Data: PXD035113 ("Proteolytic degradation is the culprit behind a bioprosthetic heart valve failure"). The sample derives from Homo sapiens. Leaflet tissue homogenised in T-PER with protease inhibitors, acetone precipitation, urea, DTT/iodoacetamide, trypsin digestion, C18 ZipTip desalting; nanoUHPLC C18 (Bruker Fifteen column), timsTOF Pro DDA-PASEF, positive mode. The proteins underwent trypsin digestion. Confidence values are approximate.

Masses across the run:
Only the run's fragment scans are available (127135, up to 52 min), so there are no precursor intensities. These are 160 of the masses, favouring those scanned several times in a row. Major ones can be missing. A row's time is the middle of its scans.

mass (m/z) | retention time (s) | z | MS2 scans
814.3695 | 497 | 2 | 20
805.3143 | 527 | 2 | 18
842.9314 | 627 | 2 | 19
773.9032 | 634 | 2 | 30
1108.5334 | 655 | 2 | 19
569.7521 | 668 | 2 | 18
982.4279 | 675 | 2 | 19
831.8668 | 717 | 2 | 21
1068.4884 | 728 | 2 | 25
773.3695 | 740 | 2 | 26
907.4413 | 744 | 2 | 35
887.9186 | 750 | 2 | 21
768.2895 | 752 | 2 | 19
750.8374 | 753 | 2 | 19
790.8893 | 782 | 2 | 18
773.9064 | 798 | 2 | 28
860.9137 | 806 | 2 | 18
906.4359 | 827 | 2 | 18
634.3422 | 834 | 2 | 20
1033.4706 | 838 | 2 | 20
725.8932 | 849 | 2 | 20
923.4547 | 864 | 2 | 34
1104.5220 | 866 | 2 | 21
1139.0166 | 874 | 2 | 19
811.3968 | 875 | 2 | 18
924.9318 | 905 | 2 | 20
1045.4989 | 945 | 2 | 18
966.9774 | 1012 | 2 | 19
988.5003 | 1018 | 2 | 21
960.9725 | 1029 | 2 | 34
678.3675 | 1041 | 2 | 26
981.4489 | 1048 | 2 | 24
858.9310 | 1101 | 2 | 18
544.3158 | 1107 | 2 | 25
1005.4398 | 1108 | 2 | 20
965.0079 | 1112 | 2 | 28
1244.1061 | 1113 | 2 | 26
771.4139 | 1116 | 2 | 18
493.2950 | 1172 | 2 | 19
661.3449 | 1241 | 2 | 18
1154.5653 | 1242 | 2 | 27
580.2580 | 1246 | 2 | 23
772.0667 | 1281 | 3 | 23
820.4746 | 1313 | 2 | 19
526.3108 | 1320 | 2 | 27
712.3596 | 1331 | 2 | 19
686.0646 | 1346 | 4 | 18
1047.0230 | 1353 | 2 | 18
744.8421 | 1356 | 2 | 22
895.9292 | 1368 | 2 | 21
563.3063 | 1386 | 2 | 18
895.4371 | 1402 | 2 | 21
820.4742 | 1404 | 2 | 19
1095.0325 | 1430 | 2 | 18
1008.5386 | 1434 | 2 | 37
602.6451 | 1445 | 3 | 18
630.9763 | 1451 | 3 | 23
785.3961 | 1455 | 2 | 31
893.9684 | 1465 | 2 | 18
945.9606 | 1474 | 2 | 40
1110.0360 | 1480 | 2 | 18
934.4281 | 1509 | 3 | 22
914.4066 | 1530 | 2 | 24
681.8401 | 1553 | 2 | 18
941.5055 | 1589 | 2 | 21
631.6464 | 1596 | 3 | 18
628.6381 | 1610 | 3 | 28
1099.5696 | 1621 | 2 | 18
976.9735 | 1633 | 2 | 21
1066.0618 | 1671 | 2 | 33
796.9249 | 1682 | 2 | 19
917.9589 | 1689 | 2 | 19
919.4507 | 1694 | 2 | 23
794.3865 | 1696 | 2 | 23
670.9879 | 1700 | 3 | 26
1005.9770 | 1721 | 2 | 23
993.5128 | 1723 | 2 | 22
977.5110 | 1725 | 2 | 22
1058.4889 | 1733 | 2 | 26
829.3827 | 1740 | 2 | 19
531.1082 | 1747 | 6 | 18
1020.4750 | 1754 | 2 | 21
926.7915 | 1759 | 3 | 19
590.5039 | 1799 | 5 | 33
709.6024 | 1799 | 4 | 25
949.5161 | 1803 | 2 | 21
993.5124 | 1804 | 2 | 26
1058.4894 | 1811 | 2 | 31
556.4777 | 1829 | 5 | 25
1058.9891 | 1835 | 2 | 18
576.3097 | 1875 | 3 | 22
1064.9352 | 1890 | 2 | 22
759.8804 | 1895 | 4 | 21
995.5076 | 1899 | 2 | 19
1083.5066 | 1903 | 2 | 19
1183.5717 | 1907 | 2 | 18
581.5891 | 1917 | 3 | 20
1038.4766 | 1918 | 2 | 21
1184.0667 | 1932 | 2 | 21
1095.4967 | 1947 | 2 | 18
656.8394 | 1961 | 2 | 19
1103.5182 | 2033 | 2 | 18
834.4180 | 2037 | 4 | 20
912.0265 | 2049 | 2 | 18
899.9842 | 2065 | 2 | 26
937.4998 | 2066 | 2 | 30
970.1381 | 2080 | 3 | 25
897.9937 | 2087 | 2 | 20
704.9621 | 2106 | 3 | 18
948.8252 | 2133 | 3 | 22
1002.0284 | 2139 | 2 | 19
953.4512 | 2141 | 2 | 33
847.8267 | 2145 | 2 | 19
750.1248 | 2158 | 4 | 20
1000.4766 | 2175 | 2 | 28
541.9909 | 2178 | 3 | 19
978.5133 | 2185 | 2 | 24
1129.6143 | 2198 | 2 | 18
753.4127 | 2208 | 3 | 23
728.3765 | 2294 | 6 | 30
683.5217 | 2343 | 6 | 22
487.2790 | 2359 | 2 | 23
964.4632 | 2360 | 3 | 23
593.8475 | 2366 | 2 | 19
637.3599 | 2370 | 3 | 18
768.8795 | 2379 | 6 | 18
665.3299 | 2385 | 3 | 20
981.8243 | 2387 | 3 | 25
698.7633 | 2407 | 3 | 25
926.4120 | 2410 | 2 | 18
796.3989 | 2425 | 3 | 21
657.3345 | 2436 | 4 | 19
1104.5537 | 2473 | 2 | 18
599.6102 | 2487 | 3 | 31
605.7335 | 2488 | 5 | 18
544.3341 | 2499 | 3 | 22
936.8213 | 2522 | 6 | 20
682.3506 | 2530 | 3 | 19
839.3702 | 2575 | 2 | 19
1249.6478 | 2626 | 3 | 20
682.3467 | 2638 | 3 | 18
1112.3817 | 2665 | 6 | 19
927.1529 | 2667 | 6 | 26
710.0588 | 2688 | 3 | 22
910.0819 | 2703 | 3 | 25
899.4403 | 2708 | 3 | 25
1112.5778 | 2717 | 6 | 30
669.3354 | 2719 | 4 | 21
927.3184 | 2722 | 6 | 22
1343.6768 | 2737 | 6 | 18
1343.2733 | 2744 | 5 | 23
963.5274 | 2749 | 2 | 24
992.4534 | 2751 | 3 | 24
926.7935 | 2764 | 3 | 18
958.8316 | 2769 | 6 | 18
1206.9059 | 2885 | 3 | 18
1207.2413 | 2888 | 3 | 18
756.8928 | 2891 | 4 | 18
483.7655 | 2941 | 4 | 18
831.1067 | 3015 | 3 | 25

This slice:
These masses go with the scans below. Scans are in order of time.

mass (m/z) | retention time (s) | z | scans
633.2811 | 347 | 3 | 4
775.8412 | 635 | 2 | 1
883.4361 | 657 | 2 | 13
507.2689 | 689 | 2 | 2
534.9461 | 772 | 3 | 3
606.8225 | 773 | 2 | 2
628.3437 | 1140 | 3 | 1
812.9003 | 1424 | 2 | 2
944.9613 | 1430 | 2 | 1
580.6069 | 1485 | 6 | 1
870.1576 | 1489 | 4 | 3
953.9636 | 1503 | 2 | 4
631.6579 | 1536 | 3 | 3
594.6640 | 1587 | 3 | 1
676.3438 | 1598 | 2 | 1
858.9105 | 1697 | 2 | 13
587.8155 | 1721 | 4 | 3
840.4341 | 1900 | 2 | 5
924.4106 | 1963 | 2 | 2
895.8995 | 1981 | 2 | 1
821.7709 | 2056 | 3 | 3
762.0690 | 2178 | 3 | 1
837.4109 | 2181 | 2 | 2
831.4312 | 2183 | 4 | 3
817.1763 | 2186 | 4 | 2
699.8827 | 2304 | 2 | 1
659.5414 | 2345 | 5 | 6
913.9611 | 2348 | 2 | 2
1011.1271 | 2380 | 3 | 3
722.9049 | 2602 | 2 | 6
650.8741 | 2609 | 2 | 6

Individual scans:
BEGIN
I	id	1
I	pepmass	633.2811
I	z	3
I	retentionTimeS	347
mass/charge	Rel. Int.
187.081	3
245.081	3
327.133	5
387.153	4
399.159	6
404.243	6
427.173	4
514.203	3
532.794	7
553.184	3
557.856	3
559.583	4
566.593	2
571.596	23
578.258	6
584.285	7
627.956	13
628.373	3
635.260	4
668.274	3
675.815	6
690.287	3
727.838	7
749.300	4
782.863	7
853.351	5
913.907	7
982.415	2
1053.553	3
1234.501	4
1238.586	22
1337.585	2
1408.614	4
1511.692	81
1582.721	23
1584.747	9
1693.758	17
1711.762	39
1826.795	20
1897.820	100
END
What it could be:
* ADEAGSEADHEGTHSTKR, probable
Peak assignments: 584.285: y10^2; 1238.586: y11 +A; 727.838: y13^2 +SE; 1511.692: y14 +G; 1582.721: y15 +A; 1711.762: y16 +E; 1826.795: y17 +D; 913.907: y17^2; 387.153: b4; 675.815: y12-NH3^2; 782.863: y15-H2O^2; 1693.758: y16-H2O; 853.351: b17-H2O^2

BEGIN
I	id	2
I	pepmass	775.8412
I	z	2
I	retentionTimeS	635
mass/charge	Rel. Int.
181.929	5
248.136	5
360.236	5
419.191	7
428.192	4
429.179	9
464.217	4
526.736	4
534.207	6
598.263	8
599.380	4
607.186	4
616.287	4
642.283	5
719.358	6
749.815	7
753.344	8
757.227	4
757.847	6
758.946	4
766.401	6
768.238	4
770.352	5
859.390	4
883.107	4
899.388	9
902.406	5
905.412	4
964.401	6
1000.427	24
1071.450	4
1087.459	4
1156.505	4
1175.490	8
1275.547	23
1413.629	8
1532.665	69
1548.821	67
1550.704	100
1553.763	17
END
What it could be:
* QFTSSTSYNRGDST, likely
Peak assignments: 899.388: y8; 1000.427: y9 +T; 1087.459: y10 +S; 1275.547: y12 +TS; 464.217: b4; 902.406: b8; 1156.505: y11-H2O; 1413.629: b13-H2O; 248.136: a2

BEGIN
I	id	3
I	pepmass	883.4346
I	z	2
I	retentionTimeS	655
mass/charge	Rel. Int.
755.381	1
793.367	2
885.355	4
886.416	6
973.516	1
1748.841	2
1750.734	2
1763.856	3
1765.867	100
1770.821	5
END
What it could be:
* KESSSHHPGIAEFPSR, possible
Peak assignments: 973.516: y9; 793.367: b7; 1765.867: prec

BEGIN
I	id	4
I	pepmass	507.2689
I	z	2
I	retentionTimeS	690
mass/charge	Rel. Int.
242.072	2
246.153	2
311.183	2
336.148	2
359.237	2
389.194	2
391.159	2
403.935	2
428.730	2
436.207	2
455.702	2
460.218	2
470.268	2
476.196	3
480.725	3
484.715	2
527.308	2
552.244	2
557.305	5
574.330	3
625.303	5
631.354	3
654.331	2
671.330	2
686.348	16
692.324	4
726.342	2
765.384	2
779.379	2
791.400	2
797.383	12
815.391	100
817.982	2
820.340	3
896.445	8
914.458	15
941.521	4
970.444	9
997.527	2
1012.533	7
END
What it could be:
* VVEESE(-18.01)LAR, likely
* VVEES(-18.01)ELAR, unlikely
Peak assignments for the leading candidate: 246.153: y2 +AR; 359.237: y3 +L; 470.268: y4 +E(-18.01); 557.305: y5 +S; 686.348: y6 +E; 815.391: y7 +E; 914.458: y8 +V; 797.383: y7-H2O; 896.445: y8-H2O

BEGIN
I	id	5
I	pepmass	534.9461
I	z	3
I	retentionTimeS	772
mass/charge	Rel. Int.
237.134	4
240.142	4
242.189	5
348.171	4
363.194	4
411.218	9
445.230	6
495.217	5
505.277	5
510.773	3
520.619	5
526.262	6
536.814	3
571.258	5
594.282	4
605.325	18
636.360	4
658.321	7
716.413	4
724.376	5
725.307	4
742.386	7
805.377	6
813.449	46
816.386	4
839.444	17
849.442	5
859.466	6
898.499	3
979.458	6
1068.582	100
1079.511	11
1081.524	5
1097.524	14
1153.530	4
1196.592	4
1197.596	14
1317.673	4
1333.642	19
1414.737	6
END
What it could be:
* (+57.02)-LVHVEEPHTETVR, possible
* LVH(+57.02)VEEPHTETVR, unlikely
Peak assignments for the leading candidate: 605.325: y5; 742.386: y6 +H; 839.444: y7 +P; 1097.524: y9 +EE; 1196.592: y10 +V; 1333.642: y11 +H; 724.376: y6-H2O; 411.218: y7-H2O^2; 1079.511: y9-H2O; 658.321: y11-H2O^2; 242.189: a2; 495.217: int(HVEE)

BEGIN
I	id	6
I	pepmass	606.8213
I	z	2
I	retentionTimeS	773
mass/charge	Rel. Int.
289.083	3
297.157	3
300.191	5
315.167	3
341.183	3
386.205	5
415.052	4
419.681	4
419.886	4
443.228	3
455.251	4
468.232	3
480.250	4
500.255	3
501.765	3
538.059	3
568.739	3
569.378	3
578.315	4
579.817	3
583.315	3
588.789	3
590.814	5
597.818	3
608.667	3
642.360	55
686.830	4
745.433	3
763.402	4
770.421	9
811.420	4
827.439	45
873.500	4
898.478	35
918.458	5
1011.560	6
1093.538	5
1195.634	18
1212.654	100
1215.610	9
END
What it could be:
* AKGEGQLGPAER, possible
Peak assignments: 642.360: y6; 770.421: y7 +Q; 827.439: y8 +G; 386.205: b4; 443.228: b5 +G; 455.251: b10^2; 597.818: prec-H2O^2; 297.157: int(KGE-H2O); 315.167: int(KGE)

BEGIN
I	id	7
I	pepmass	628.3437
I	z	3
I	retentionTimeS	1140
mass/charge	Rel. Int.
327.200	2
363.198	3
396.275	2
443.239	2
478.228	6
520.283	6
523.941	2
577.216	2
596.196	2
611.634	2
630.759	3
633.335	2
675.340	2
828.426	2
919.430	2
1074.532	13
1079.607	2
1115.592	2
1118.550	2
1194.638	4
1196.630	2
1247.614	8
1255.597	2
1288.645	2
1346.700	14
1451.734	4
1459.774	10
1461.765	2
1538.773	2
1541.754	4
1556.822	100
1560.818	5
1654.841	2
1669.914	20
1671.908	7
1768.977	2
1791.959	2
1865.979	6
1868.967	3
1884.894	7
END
What it could be:
* VNLPIVERPVC(+57.02)KDSTR, probable
Peak assignments: 363.198: y3 +STR; 478.228: y4 +D; 1247.614: y10; 1346.700: y11 +V; 1459.774: y12 +I; 1556.822: y13 +P; 1669.914: y14 +L; 327.200: b3 +VNL

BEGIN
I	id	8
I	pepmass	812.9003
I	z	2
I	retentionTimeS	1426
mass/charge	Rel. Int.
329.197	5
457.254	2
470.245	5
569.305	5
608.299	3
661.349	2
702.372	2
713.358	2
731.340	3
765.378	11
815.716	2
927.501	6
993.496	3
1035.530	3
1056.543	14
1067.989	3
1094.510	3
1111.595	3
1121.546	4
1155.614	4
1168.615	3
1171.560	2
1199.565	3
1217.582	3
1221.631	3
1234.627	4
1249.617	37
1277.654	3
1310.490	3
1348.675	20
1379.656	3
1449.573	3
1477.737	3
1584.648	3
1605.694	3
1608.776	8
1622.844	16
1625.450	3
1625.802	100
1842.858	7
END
What it could be:
* SLAELGGHLDQQVEE, possible
Peak assignments: 765.378: b8; 993.496: b10 +LD; 1121.546: b11 +Q; 1249.617: b12 +Q; 1348.675: b13 +V; 1477.737: b14 +E

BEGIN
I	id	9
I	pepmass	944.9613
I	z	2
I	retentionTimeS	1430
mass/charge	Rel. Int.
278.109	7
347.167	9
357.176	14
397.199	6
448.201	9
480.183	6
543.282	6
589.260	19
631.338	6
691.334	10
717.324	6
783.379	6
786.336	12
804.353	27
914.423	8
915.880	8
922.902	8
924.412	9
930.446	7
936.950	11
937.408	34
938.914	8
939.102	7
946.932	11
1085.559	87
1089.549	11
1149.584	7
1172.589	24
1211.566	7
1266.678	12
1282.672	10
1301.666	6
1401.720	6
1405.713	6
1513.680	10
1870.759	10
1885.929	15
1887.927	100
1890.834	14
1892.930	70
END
What it could be:
* DIQMTQT(-18.01)PSSLSASLGDR, unlikely
Peak assignments: 347.167: y3 +GDR; 1089.549: y11; 1172.589: y12 +T(-18.01); 357.176: b3 +DIQ; 589.260: b5 +MT; 717.324: b6 +Q

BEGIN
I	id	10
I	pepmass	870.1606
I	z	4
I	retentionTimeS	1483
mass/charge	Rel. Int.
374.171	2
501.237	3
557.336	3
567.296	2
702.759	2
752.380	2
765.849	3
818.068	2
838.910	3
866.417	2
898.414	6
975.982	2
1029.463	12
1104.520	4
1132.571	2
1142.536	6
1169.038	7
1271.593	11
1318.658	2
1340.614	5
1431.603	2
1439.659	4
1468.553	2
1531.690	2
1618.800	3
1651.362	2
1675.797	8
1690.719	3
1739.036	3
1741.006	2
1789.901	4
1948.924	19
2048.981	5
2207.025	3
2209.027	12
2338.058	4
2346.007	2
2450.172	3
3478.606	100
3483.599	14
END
What it could be:
* RPHETGGYMLEC(+57.02)VC(+57.02)LGNGKGEWTC(+57.02)KPIAEK, probable
Peak assignments: 557.336: y5; 1132.571: y9; 1318.658: y11 +GE; 752.380: y13^2 +GK; 2207.025: y19; 898.414: b8; 1029.463: b9 +M; 1142.536: b10 +L; 1271.593: b11 +E; 1431.603: b12 +C(+57.02); 765.849: b13^2 +V; 1690.719: b14 +C(+57.02); 2346.007: b21; 374.171: int(MLE)

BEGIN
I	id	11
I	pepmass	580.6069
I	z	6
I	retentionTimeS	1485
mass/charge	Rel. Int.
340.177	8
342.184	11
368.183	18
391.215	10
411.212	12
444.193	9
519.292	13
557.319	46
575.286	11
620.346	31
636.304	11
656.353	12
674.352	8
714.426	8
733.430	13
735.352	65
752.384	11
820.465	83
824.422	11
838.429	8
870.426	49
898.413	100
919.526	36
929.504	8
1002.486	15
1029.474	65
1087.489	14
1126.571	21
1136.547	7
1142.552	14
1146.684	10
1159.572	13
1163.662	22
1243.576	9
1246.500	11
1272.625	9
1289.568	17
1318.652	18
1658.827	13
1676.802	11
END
Compared with scan 10, the neutral mass is about 0.98 Da heavier. The peaks in common include scan 10's b8, b9, b10, y11 and y13^2.
What it could be:
* RPHETGGYMLEC(+57.02)VC(+57.02)LGN(+0.98)GKGEWTC(+57.02)KPIAEK, probable
Peak assignments: 557.319: y5; 1318.652: y11; 752.384: y13^2 +GK; 391.215: b3 +RPH; 735.352: b7; 368.183: b7^2; 898.413: b8 +Y; 1029.474: b9 +M; 1142.552: b10 +L; 636.304: b11^2 +E; 870.426: a8

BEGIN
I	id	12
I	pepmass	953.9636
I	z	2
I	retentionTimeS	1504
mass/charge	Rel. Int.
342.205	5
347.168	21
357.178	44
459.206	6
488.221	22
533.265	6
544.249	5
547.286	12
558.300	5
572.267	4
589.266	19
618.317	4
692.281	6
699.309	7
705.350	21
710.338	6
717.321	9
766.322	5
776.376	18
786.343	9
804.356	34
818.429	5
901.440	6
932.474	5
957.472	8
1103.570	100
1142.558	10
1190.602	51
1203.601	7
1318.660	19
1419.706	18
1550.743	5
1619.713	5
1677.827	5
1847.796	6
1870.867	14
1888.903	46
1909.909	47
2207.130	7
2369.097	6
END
What it could be:
* DIQMTQTPSSLSASLGDR, confident
Peak assignments: 347.168: y3 +GDR; 547.286: y5 +SL; 618.317: y6 +A; 705.350: y7 +S; 818.429: y8 +L; 1190.602: y12; 1318.660: y13 +Q; 1419.706: y14 +T; 1550.743: y15 +M; 357.178: b3 +DIQ; 488.221: b4 +M; 589.266: b5 +T; 717.321: b6 +Q; 699.309: b6-H2O

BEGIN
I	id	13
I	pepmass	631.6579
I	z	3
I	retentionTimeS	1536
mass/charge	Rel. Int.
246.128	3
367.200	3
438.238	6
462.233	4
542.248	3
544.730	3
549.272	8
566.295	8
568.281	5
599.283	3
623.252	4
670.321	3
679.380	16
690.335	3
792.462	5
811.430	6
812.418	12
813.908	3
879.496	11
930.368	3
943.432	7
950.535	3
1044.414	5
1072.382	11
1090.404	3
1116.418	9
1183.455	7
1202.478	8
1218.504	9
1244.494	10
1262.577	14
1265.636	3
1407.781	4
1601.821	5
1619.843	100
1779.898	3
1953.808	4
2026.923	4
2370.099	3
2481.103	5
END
What it could be:
* C(+57.02)LPDRETAASLLQAGYK, confident
Peak assignments: 367.200: y3 +GYK; 438.238: y4 +A; 566.295: y5 +Q; 679.380: y6 +L; 792.462: y7 +L; 879.496: y8 +S; 950.535: y9 +A; 1619.843: y15; 943.432: b8; 549.272: y5-NH3; 1601.821: y15-H2O; 542.248: b10-H2O^2; 599.283: b11-NH3^2; 246.128: a2; 670.321: int(PDRETA)

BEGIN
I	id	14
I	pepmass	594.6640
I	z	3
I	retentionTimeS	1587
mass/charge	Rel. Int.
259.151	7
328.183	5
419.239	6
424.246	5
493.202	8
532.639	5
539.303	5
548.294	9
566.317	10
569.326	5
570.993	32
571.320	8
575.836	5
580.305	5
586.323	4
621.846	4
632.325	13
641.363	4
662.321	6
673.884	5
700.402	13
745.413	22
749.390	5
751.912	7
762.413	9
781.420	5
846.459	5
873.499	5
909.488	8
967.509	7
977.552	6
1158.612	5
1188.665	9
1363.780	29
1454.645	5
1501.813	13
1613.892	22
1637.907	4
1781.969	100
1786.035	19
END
What it could be:
* APIHFTIEKLELNEK, probable
Peak assignments: 632.325: y5; 745.413: y6 +L; 873.499: y7 +K; 1613.892: y13; 419.239: b4; 566.317: b5 +F; 909.488: b8 +TIE; 575.836: b10^2 +KL; 548.294: b5-H2O

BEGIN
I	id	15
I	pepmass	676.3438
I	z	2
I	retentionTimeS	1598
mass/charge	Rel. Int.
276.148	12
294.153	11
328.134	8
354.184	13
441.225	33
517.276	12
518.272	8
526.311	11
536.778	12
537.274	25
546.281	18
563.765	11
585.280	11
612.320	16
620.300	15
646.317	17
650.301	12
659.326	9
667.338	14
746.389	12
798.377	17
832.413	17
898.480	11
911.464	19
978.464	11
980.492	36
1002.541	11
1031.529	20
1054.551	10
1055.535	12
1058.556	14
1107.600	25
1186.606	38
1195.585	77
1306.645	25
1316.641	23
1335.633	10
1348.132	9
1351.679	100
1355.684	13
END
What it could be:
* GVHFIFNKENF, confident
Peak assignments: 537.274: y4; 798.377: y6 +FN; 911.464: y7 +I; 1195.585: y9 +HF; 294.153: b3 +GVH; 441.225: b4 +F; 536.778: b9^2; 1186.606: b10 +N; 276.148: b3-H2O; 1054.551: b9-H2O; 1055.535: b9-NH3; 585.280: b10-NH3^2; 667.338: prec-H2O^2; 1351.679: prec

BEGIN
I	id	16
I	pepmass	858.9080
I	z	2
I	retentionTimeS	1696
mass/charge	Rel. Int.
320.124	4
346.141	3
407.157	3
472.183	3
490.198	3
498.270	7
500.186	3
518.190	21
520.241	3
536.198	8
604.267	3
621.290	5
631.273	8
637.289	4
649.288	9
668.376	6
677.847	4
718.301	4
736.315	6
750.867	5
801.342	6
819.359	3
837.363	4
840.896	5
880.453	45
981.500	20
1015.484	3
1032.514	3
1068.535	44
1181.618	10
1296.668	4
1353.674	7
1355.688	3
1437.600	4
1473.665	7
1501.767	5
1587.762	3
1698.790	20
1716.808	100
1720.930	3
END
What it could be:
* YENELALHQSVEADV, possible
Peak assignments: 1068.535: y10; 1181.618: y11 +L; 407.157: b3 +YEN; 536.198: b4 +E; 649.288: b5 +L; 518.190: b4-H2O; 631.273: b5-H2O; 621.290: a5; 1716.808: prec

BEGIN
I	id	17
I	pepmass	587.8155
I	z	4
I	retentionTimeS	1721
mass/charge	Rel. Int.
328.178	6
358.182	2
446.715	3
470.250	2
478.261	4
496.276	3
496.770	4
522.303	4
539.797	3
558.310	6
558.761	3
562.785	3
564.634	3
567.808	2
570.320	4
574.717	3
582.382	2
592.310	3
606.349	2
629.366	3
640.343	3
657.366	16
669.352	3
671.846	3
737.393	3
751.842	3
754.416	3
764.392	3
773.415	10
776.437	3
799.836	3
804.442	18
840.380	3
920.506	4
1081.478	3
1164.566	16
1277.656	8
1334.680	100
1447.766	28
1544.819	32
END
What it could be:
* SNRVTVFPIGIGDRYDAAQLR, confident
Peak assignments: 496.770: y8^2; 1164.566: y10 +GD; 1277.656: y11 +I; 1334.680: y12 +G; 1447.766: y13 +I; 1544.819: y14 +P; 564.634: y15^3 +F; 754.416: y20^3; 358.182: b3 +SNR; 558.310: b5 +VT; 657.366: b6 +V; 804.442: b7 +F; 328.178: y6-H2O^2; 764.392: y14-NH3^2; 640.343: b6-NH3; 776.437: a7

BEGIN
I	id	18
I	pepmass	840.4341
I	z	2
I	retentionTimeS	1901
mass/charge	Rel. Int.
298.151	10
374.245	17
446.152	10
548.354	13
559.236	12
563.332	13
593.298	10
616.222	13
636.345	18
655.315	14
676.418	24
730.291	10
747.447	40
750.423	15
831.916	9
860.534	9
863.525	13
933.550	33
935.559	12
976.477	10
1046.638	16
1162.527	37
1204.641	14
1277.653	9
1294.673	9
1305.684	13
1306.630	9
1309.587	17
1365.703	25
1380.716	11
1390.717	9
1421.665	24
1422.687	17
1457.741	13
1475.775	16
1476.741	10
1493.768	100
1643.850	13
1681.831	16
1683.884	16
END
What it could be:
* STTDNDIALLHLAQPA, probable
Peak assignments: 636.345: y6; 933.550: y9 +ALL; 1046.638: y10 +I; 1390.717: y13 +DND; 1294.673: b12; 1365.703: b13 +A; 1493.768: b14 +Q; 616.222: b6-H2O; 730.291: b7-NH3; 1277.653: b12-NH3; 1475.775: b14-H2O; 1476.741: b14-NH3; 831.916: prec-NH3^2; 446.152: int(TDND)

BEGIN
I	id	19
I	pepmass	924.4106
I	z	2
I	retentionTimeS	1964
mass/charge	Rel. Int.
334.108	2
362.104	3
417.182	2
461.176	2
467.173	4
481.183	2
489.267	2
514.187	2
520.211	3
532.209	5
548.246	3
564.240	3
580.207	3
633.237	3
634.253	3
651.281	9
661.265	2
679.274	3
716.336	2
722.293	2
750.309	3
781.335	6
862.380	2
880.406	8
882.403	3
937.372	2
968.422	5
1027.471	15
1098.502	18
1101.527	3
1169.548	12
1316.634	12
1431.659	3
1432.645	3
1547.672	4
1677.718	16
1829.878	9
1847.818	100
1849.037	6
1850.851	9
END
What it could be:
* AVMDDFAAFVEK(+57.02)C(+57.02)C(+57.02)K, possible
* AVMDDFAAFVE(+57.02)KC(+57.02)C(+57.02)K, unlikely
Peak assignments for the leading candidate: 467.173: y3 +C(+57.02)C(+57.02)K; 781.335: y5 +EK(+57.02); 880.406: y6 +V; 1027.471: y7 +F; 1098.502: y8 +A; 1169.548: y9 +A; 1316.634: y10 +F; 1431.659: y11 +D; 716.336: y11^2; 1677.718: y13 +MD; 417.182: b4; 532.209: b5 +D; 679.274: b6 +F; 750.309: b7 +A; 968.422: b9 +AF; 862.380: y6-H2O; 661.265: b6-H2O; 651.281: a6; 1847.818: prec; 362.104: int(MDD)

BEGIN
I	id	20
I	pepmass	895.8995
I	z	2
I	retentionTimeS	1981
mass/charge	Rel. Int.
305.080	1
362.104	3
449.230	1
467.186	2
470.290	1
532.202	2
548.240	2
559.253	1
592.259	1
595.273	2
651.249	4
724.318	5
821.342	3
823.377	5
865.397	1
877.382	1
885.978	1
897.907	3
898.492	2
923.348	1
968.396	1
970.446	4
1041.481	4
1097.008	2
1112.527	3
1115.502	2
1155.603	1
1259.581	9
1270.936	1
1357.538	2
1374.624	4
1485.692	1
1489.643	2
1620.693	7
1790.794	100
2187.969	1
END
What it could be:
* AVMDDFAAFVEKC(+57.02)C(+57.02)K, confident
Peak assignments: 595.273: y4; 724.318: y5 +E; 823.377: y6 +V; 970.446: y7 +F; 1041.481: y8 +A; 1112.527: y9 +A; 1259.581: y10 +F; 1374.624: y11 +D; 1489.643: y12 +D; 1620.693: y13 +M; 532.202: b5; 821.342: b8 +FAA; 1790.794: prec; 362.104: int(MDD)

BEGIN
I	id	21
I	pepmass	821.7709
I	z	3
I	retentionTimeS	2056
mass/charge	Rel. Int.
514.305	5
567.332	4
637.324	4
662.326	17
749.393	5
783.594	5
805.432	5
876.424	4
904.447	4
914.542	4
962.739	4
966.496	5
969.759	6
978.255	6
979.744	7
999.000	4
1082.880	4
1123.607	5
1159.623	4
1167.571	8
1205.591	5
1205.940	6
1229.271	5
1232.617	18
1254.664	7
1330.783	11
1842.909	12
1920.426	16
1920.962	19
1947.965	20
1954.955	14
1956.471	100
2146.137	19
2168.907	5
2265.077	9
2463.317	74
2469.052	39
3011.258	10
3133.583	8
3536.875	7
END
What it could be:
* AFVTIALHHGLAVFQDEGAEPLK, possible
Peak assignments: 1232.617: y11; 966.496: y18^2; 2146.137: y20 +TI; 1330.783: b13; 514.305: b5-H2O; 2463.317: prec

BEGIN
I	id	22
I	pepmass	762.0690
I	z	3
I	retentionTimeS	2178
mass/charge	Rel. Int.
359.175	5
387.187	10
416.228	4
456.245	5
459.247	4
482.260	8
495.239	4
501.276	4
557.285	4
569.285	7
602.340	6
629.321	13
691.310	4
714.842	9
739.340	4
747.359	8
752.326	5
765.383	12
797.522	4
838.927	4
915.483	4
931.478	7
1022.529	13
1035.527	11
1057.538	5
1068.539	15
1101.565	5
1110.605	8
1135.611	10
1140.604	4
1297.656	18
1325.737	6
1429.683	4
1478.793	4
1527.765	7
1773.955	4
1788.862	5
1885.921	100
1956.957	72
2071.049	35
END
What it could be:
* TLIAPNFVMSAAHC(+57.02)VANVNVR, probable
Peak assignments: 931.478: y8; 1068.539: y9 +H; 1297.656: y12 +SAA; 714.842: y13^2 +M; 1527.765: y14 +V; 1788.862: y16 +NF; 1885.921: y17 +P; 1956.957: y18 +A; 1035.527: y19^2 +I; 1057.538: b10-NH3; 359.175: int(PNF)

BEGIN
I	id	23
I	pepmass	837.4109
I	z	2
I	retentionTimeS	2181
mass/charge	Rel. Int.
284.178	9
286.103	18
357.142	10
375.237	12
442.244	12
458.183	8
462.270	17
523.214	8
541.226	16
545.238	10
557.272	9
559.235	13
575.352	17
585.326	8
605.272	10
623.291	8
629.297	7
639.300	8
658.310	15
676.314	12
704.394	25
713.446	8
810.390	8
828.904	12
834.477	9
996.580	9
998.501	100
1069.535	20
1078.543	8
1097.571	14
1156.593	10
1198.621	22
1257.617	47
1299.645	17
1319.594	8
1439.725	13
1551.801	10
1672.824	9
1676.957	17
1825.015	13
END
What it could be:
* N(+0.98)TSISTAYMELSSLR, confident
Peak assignments: 375.237: y3 +SLR; 462.270: y4 +S; 575.352: y5 +L; 704.394: y6 +E; 998.501: y8 +YM; 1069.535: y9 +A; 1257.617: y11 +ST; 605.272: b6; 676.314: b7 +A; 1439.725: y13-H2O; 286.103: b3-H2O; 658.310: b7-H2O; 828.904: prec-NH3^2

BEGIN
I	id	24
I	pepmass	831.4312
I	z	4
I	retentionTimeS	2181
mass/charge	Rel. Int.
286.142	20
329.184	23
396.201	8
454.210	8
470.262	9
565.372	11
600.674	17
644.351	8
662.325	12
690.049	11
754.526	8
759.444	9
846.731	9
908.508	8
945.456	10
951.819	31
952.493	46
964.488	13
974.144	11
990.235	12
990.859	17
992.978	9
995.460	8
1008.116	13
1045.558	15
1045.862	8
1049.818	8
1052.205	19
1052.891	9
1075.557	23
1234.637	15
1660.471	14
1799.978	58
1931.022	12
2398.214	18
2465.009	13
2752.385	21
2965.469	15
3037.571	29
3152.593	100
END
What it could be:
* VADALTNAVAHVDDMPNALSALSDLH(+57.02)AHKLR, unlikely
* VADALTNAVAHVDDMPNALSALSDLHAH(+57.02)KLR, unlikely
* VADALTNAVAHVDDMPNALSALSDLHAHK(+57.02)LR, unlikely
Peak assignments for the leading candidate: 759.444: y13^2; 1799.978: y16 +PNA; 600.674: y16^3; 1931.022: y17 +M; 644.351: y17^3; 1234.637: y22^2; 2752.385: y25 +NAV; 951.819: y26^3 +T; 3037.571: y28 +AL; 3152.593: y29 +D; 286.142: b3 +VAD; 470.262: b5 +AL; 1045.558: b11-H2O; 329.184: int(LTN)

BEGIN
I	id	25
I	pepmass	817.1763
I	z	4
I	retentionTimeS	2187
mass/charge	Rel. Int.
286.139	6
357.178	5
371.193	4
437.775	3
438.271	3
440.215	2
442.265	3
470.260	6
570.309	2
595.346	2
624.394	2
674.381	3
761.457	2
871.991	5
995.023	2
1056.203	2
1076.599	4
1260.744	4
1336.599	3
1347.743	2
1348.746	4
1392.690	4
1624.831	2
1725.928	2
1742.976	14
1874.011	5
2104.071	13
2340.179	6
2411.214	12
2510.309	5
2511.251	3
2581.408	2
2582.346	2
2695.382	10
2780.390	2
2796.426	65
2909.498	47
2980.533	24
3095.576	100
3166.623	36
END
What it could be:
* VADALTNAVAHVDDMPNALSALSDLHAHKLR, confident
Peak assignments: 624.394: y5; 761.457: y6 +H; 437.775: y7^2 +L; 1076.599: y9 +SD; 595.346: y10^2 +L; 1347.743: y12 +SA; 674.381: y12^2; 1742.976: y16; 871.991: y16^2; 1874.011: y17 +M; 995.023: y18^2 +D; 2104.071: y19 +D; 2340.179: y21 +HV; 2411.214: y22 +A; 2510.309: y23 +V; 2695.382: y25 +NA; 2796.426: y26 +T; 2909.498: y27 +L; 2980.533: y28 +A; 3095.576: y29 +D; 3166.623: y30 +A; 1056.203: y30^3; 286.139: b3 +VAD; 357.178: b4 +A; 470.260: b5 +L; 1392.690: b14; 1725.928: y16-NH3; 442.265: a5; 371.193: int(ADAL)

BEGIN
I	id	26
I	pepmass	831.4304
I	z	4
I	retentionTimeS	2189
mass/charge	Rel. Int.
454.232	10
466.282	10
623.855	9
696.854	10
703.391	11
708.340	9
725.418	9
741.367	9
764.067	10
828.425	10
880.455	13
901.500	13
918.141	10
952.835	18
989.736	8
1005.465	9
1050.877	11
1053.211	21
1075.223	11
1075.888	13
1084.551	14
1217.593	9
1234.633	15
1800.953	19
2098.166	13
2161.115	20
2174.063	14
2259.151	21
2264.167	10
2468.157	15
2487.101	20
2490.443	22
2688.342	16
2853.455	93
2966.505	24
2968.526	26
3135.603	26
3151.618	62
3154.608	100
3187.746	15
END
What it could be:
* VADALTNAVAHVDDMPNALSALSDLH(+57.02)AHKLR, unlikely
* VADALTNAVAHVDDMPNALSALSDLHAH(+57.02)KLR, unlikely
* VADALTNAVAHVDDMPNALSALSDLHAHK(+57.02)LR, unlikely
Peak assignments for the leading candidate: 466.282: y7^2; 623.855: y10^2 +LSD; 2161.115: y19; 1234.633: y22^2 +AHV; 918.141: y25^3 +NAV; 2853.455: y26 +T; 2966.505: y27 +L; 1075.223: y30^3 +ADA; 696.854: b14^2; 3135.603: y29-NH3; 2259.151: b23-H2O

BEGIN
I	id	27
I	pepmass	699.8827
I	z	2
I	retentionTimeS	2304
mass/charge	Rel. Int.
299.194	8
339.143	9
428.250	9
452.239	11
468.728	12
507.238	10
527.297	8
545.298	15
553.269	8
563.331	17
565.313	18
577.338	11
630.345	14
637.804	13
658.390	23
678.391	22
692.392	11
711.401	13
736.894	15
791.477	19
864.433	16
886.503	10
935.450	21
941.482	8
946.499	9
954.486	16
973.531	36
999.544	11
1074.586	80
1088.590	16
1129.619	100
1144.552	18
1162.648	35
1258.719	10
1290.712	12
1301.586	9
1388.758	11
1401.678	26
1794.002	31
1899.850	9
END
What it could be: no confident match

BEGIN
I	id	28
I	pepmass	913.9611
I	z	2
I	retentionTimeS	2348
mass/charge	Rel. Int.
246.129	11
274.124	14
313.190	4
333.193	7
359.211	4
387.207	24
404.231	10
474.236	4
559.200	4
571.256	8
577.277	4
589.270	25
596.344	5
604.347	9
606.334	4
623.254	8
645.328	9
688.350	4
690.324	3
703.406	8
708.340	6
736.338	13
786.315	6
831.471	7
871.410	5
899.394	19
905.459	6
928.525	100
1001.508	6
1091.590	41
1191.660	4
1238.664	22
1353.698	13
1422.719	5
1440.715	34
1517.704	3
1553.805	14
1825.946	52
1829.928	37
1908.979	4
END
What it could be:
* C(+57.02)LISDFYPGAVTVAWK, confident
Peak assignments: 333.193: y2 +WK; 404.231: y3 +A; 604.347: y5 +TV; 703.406: y6 +V; 831.471: y8 +GA; 928.525: y9 +P; 1091.590: y10 +Y; 1238.664: y11 +F; 1353.698: y12 +D; 1440.715: y13 +S; 1553.805: y14 +I; 274.124: b2 +C(+57.02)L; 387.207: b3 +I; 474.236: b4 +S; 589.270: b5 +D; 736.338: b6 +F; 899.394: b7 +Y; 1422.719: y13-H2O; 571.256: b5-H2O; 246.129: a2; 359.211: a3; 708.340: a6; 871.410: a7; 905.459: prec-NH3^2

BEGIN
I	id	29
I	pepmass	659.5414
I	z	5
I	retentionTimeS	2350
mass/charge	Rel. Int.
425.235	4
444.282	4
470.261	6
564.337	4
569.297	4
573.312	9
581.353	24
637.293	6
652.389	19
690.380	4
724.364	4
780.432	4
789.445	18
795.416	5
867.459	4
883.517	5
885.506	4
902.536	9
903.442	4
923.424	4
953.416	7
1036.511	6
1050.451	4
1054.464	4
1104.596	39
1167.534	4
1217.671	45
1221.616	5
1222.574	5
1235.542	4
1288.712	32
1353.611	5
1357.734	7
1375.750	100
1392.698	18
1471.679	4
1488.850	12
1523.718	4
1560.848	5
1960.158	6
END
What it could be:
* VADALTNAVAHVDDMPNALSALSDLHAHK(+27.99)LR, possible
Peak assignments: 581.353: y4; 652.389: y5 +A; 789.445: y6 +H; 902.536: y7 +L; 1104.596: y9 +SD; 1217.671: y10 +L; 1288.712: y11 +A; 1375.750: y12 +S; 1488.850: y13 +L; 780.432: y14^2 +A; 470.261: b5; 1392.698: b14; 1523.718: b15 +M; 903.442: b18^2 +PNA; 885.506: y7-NH3; 1357.734: y12-H2O; 573.312: b12-NH3^2

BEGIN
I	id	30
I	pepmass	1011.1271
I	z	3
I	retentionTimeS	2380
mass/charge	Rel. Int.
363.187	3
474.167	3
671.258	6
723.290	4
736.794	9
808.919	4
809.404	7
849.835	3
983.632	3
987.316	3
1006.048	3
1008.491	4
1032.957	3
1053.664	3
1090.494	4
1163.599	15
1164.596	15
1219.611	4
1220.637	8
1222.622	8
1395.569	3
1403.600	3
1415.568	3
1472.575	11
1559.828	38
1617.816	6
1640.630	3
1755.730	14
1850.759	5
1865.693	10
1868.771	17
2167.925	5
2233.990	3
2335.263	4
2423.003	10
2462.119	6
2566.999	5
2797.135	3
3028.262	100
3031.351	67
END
What it could be:
* SHC(+57.02)IAEVENDEM(+57.02)PADLPSLAADFVESK, unlikely
* SH(+57.02)C(+57.02)IAEVENDEMPADLPSLAADFVESK, unlikely
* (+57.02)-SHC(+57.02)IAEVENDEMPADLPSLAADFVESK, unlikely
Peak assignments for the leading candidate: 363.187: y3 +ESK; 1163.599: y11; 1472.575: b12; 736.794: b12^2; 1868.771: b16; 2423.003: b22; 1850.759: b16-H2O; 3031.351: prec; 1164.596: y11 iso1

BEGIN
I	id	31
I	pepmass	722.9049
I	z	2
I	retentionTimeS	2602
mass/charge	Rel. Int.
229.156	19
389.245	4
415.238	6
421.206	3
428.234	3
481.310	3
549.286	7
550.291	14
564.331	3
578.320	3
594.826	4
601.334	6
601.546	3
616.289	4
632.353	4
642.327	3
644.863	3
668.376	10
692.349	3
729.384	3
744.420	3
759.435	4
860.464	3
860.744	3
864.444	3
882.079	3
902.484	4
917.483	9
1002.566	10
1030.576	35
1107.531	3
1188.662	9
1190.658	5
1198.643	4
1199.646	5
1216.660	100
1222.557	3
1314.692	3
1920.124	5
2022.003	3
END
What it could be:
* KFIC(+57.02)PLTGLWPI, confident
Peak assignments: 229.156: y2 +PI; 415.238: y3 +W; 549.286: b4; 759.435: b6 +PL; 860.464: b7 +T; 917.483: b8 +G; 1030.576: b9 +L; 1216.660: b10 +W; 668.376: y6-H2O; 1198.643: b10-H2O; 1199.646: b10-NH3; 1188.662: a10

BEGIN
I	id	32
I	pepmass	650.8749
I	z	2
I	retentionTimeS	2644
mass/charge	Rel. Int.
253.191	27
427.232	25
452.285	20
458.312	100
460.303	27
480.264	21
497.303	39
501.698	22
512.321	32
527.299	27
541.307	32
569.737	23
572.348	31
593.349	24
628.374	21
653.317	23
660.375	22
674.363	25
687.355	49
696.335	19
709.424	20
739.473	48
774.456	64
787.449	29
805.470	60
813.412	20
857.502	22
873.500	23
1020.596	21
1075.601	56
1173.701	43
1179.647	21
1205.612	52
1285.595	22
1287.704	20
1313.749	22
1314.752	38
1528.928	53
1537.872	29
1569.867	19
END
What it could be: no reliable match

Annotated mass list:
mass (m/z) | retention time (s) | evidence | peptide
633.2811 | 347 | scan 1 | ADEAGSEADHEGTHSTKR
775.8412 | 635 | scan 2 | QFTSSTSYNRGDST (uncertain)
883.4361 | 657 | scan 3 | KESSSHHPGIAEFPSR (only a guess)
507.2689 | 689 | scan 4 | VVEESE(-18.01)LAR (site uncertain)
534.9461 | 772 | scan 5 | (+57.02)-LVHVEEPHTETVR (uncertain)
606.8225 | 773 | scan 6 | AKGEGQLGPAER (only a guess)
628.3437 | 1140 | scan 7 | VNLPIVERPVC(+57.02)KDSTR
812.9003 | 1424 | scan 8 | SLAELGGHLDQQVEE (only a guess)
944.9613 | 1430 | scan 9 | DIQMTQT(-18.01)PSSLSASLGDR (only a guess)
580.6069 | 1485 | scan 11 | RPHETGGYMLEC(+57.02)VC(+57.02)LGN(+0.98)GKGEWTC(+57.02)KPIAEK
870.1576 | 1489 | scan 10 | RPHETGGYMLEC(+57.02)VC(+57.02)LGNGKGEWTC(+57.02)KPIAEK
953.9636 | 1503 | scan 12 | DIQMTQTPSSLSASLGDR
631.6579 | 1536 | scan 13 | C(+57.02)LPDRETAASLLQAGYK
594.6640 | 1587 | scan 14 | APIHFTIEKLELNEK
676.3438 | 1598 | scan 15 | GVHFIFNKENF
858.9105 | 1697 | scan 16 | YENELALHQSVEADV (uncertain)
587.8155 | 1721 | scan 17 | SNRVTVFPIGIGDRYDAAQLR
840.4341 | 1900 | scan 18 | STTDNDIALLHLAQPA
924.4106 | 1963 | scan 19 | AVMDDFAAFVEK(+57.02)C(+57.02)C(+57.02)K (only a guess)
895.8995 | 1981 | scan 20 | AVMDDFAAFVEKC(+57.02)C(+57.02)K
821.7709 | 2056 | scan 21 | AFVTIALHHGLAVFQDEGAEPLK (uncertain)
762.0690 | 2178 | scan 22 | TLIAPNFVMSAAHC(+57.02)VANVNVR
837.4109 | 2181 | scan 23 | N(+0.98)TSISTAYMELSSLR
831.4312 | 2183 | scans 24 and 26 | VADALTNAVAHVDDMPNALSALSDLH(+57.02)AHKLR (only a guess)
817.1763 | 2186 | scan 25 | VADALTNAVAHVDDMPNALSALSDLHAHKLR
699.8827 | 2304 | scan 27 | not assigned
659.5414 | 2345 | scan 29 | VADALTNAVAHVDDMPNALSALSDLHAHK(+27.99)LR (only a guess)
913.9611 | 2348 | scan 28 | C(+57.02)LISDFYPGAVTVAWK
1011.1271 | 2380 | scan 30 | SHC(+57.02)IAEVENDEM(+57.02)PADLPSLAADFVESK (only a guess)
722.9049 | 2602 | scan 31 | KFIC(+57.02)PLTGLWPI
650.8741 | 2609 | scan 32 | not assigned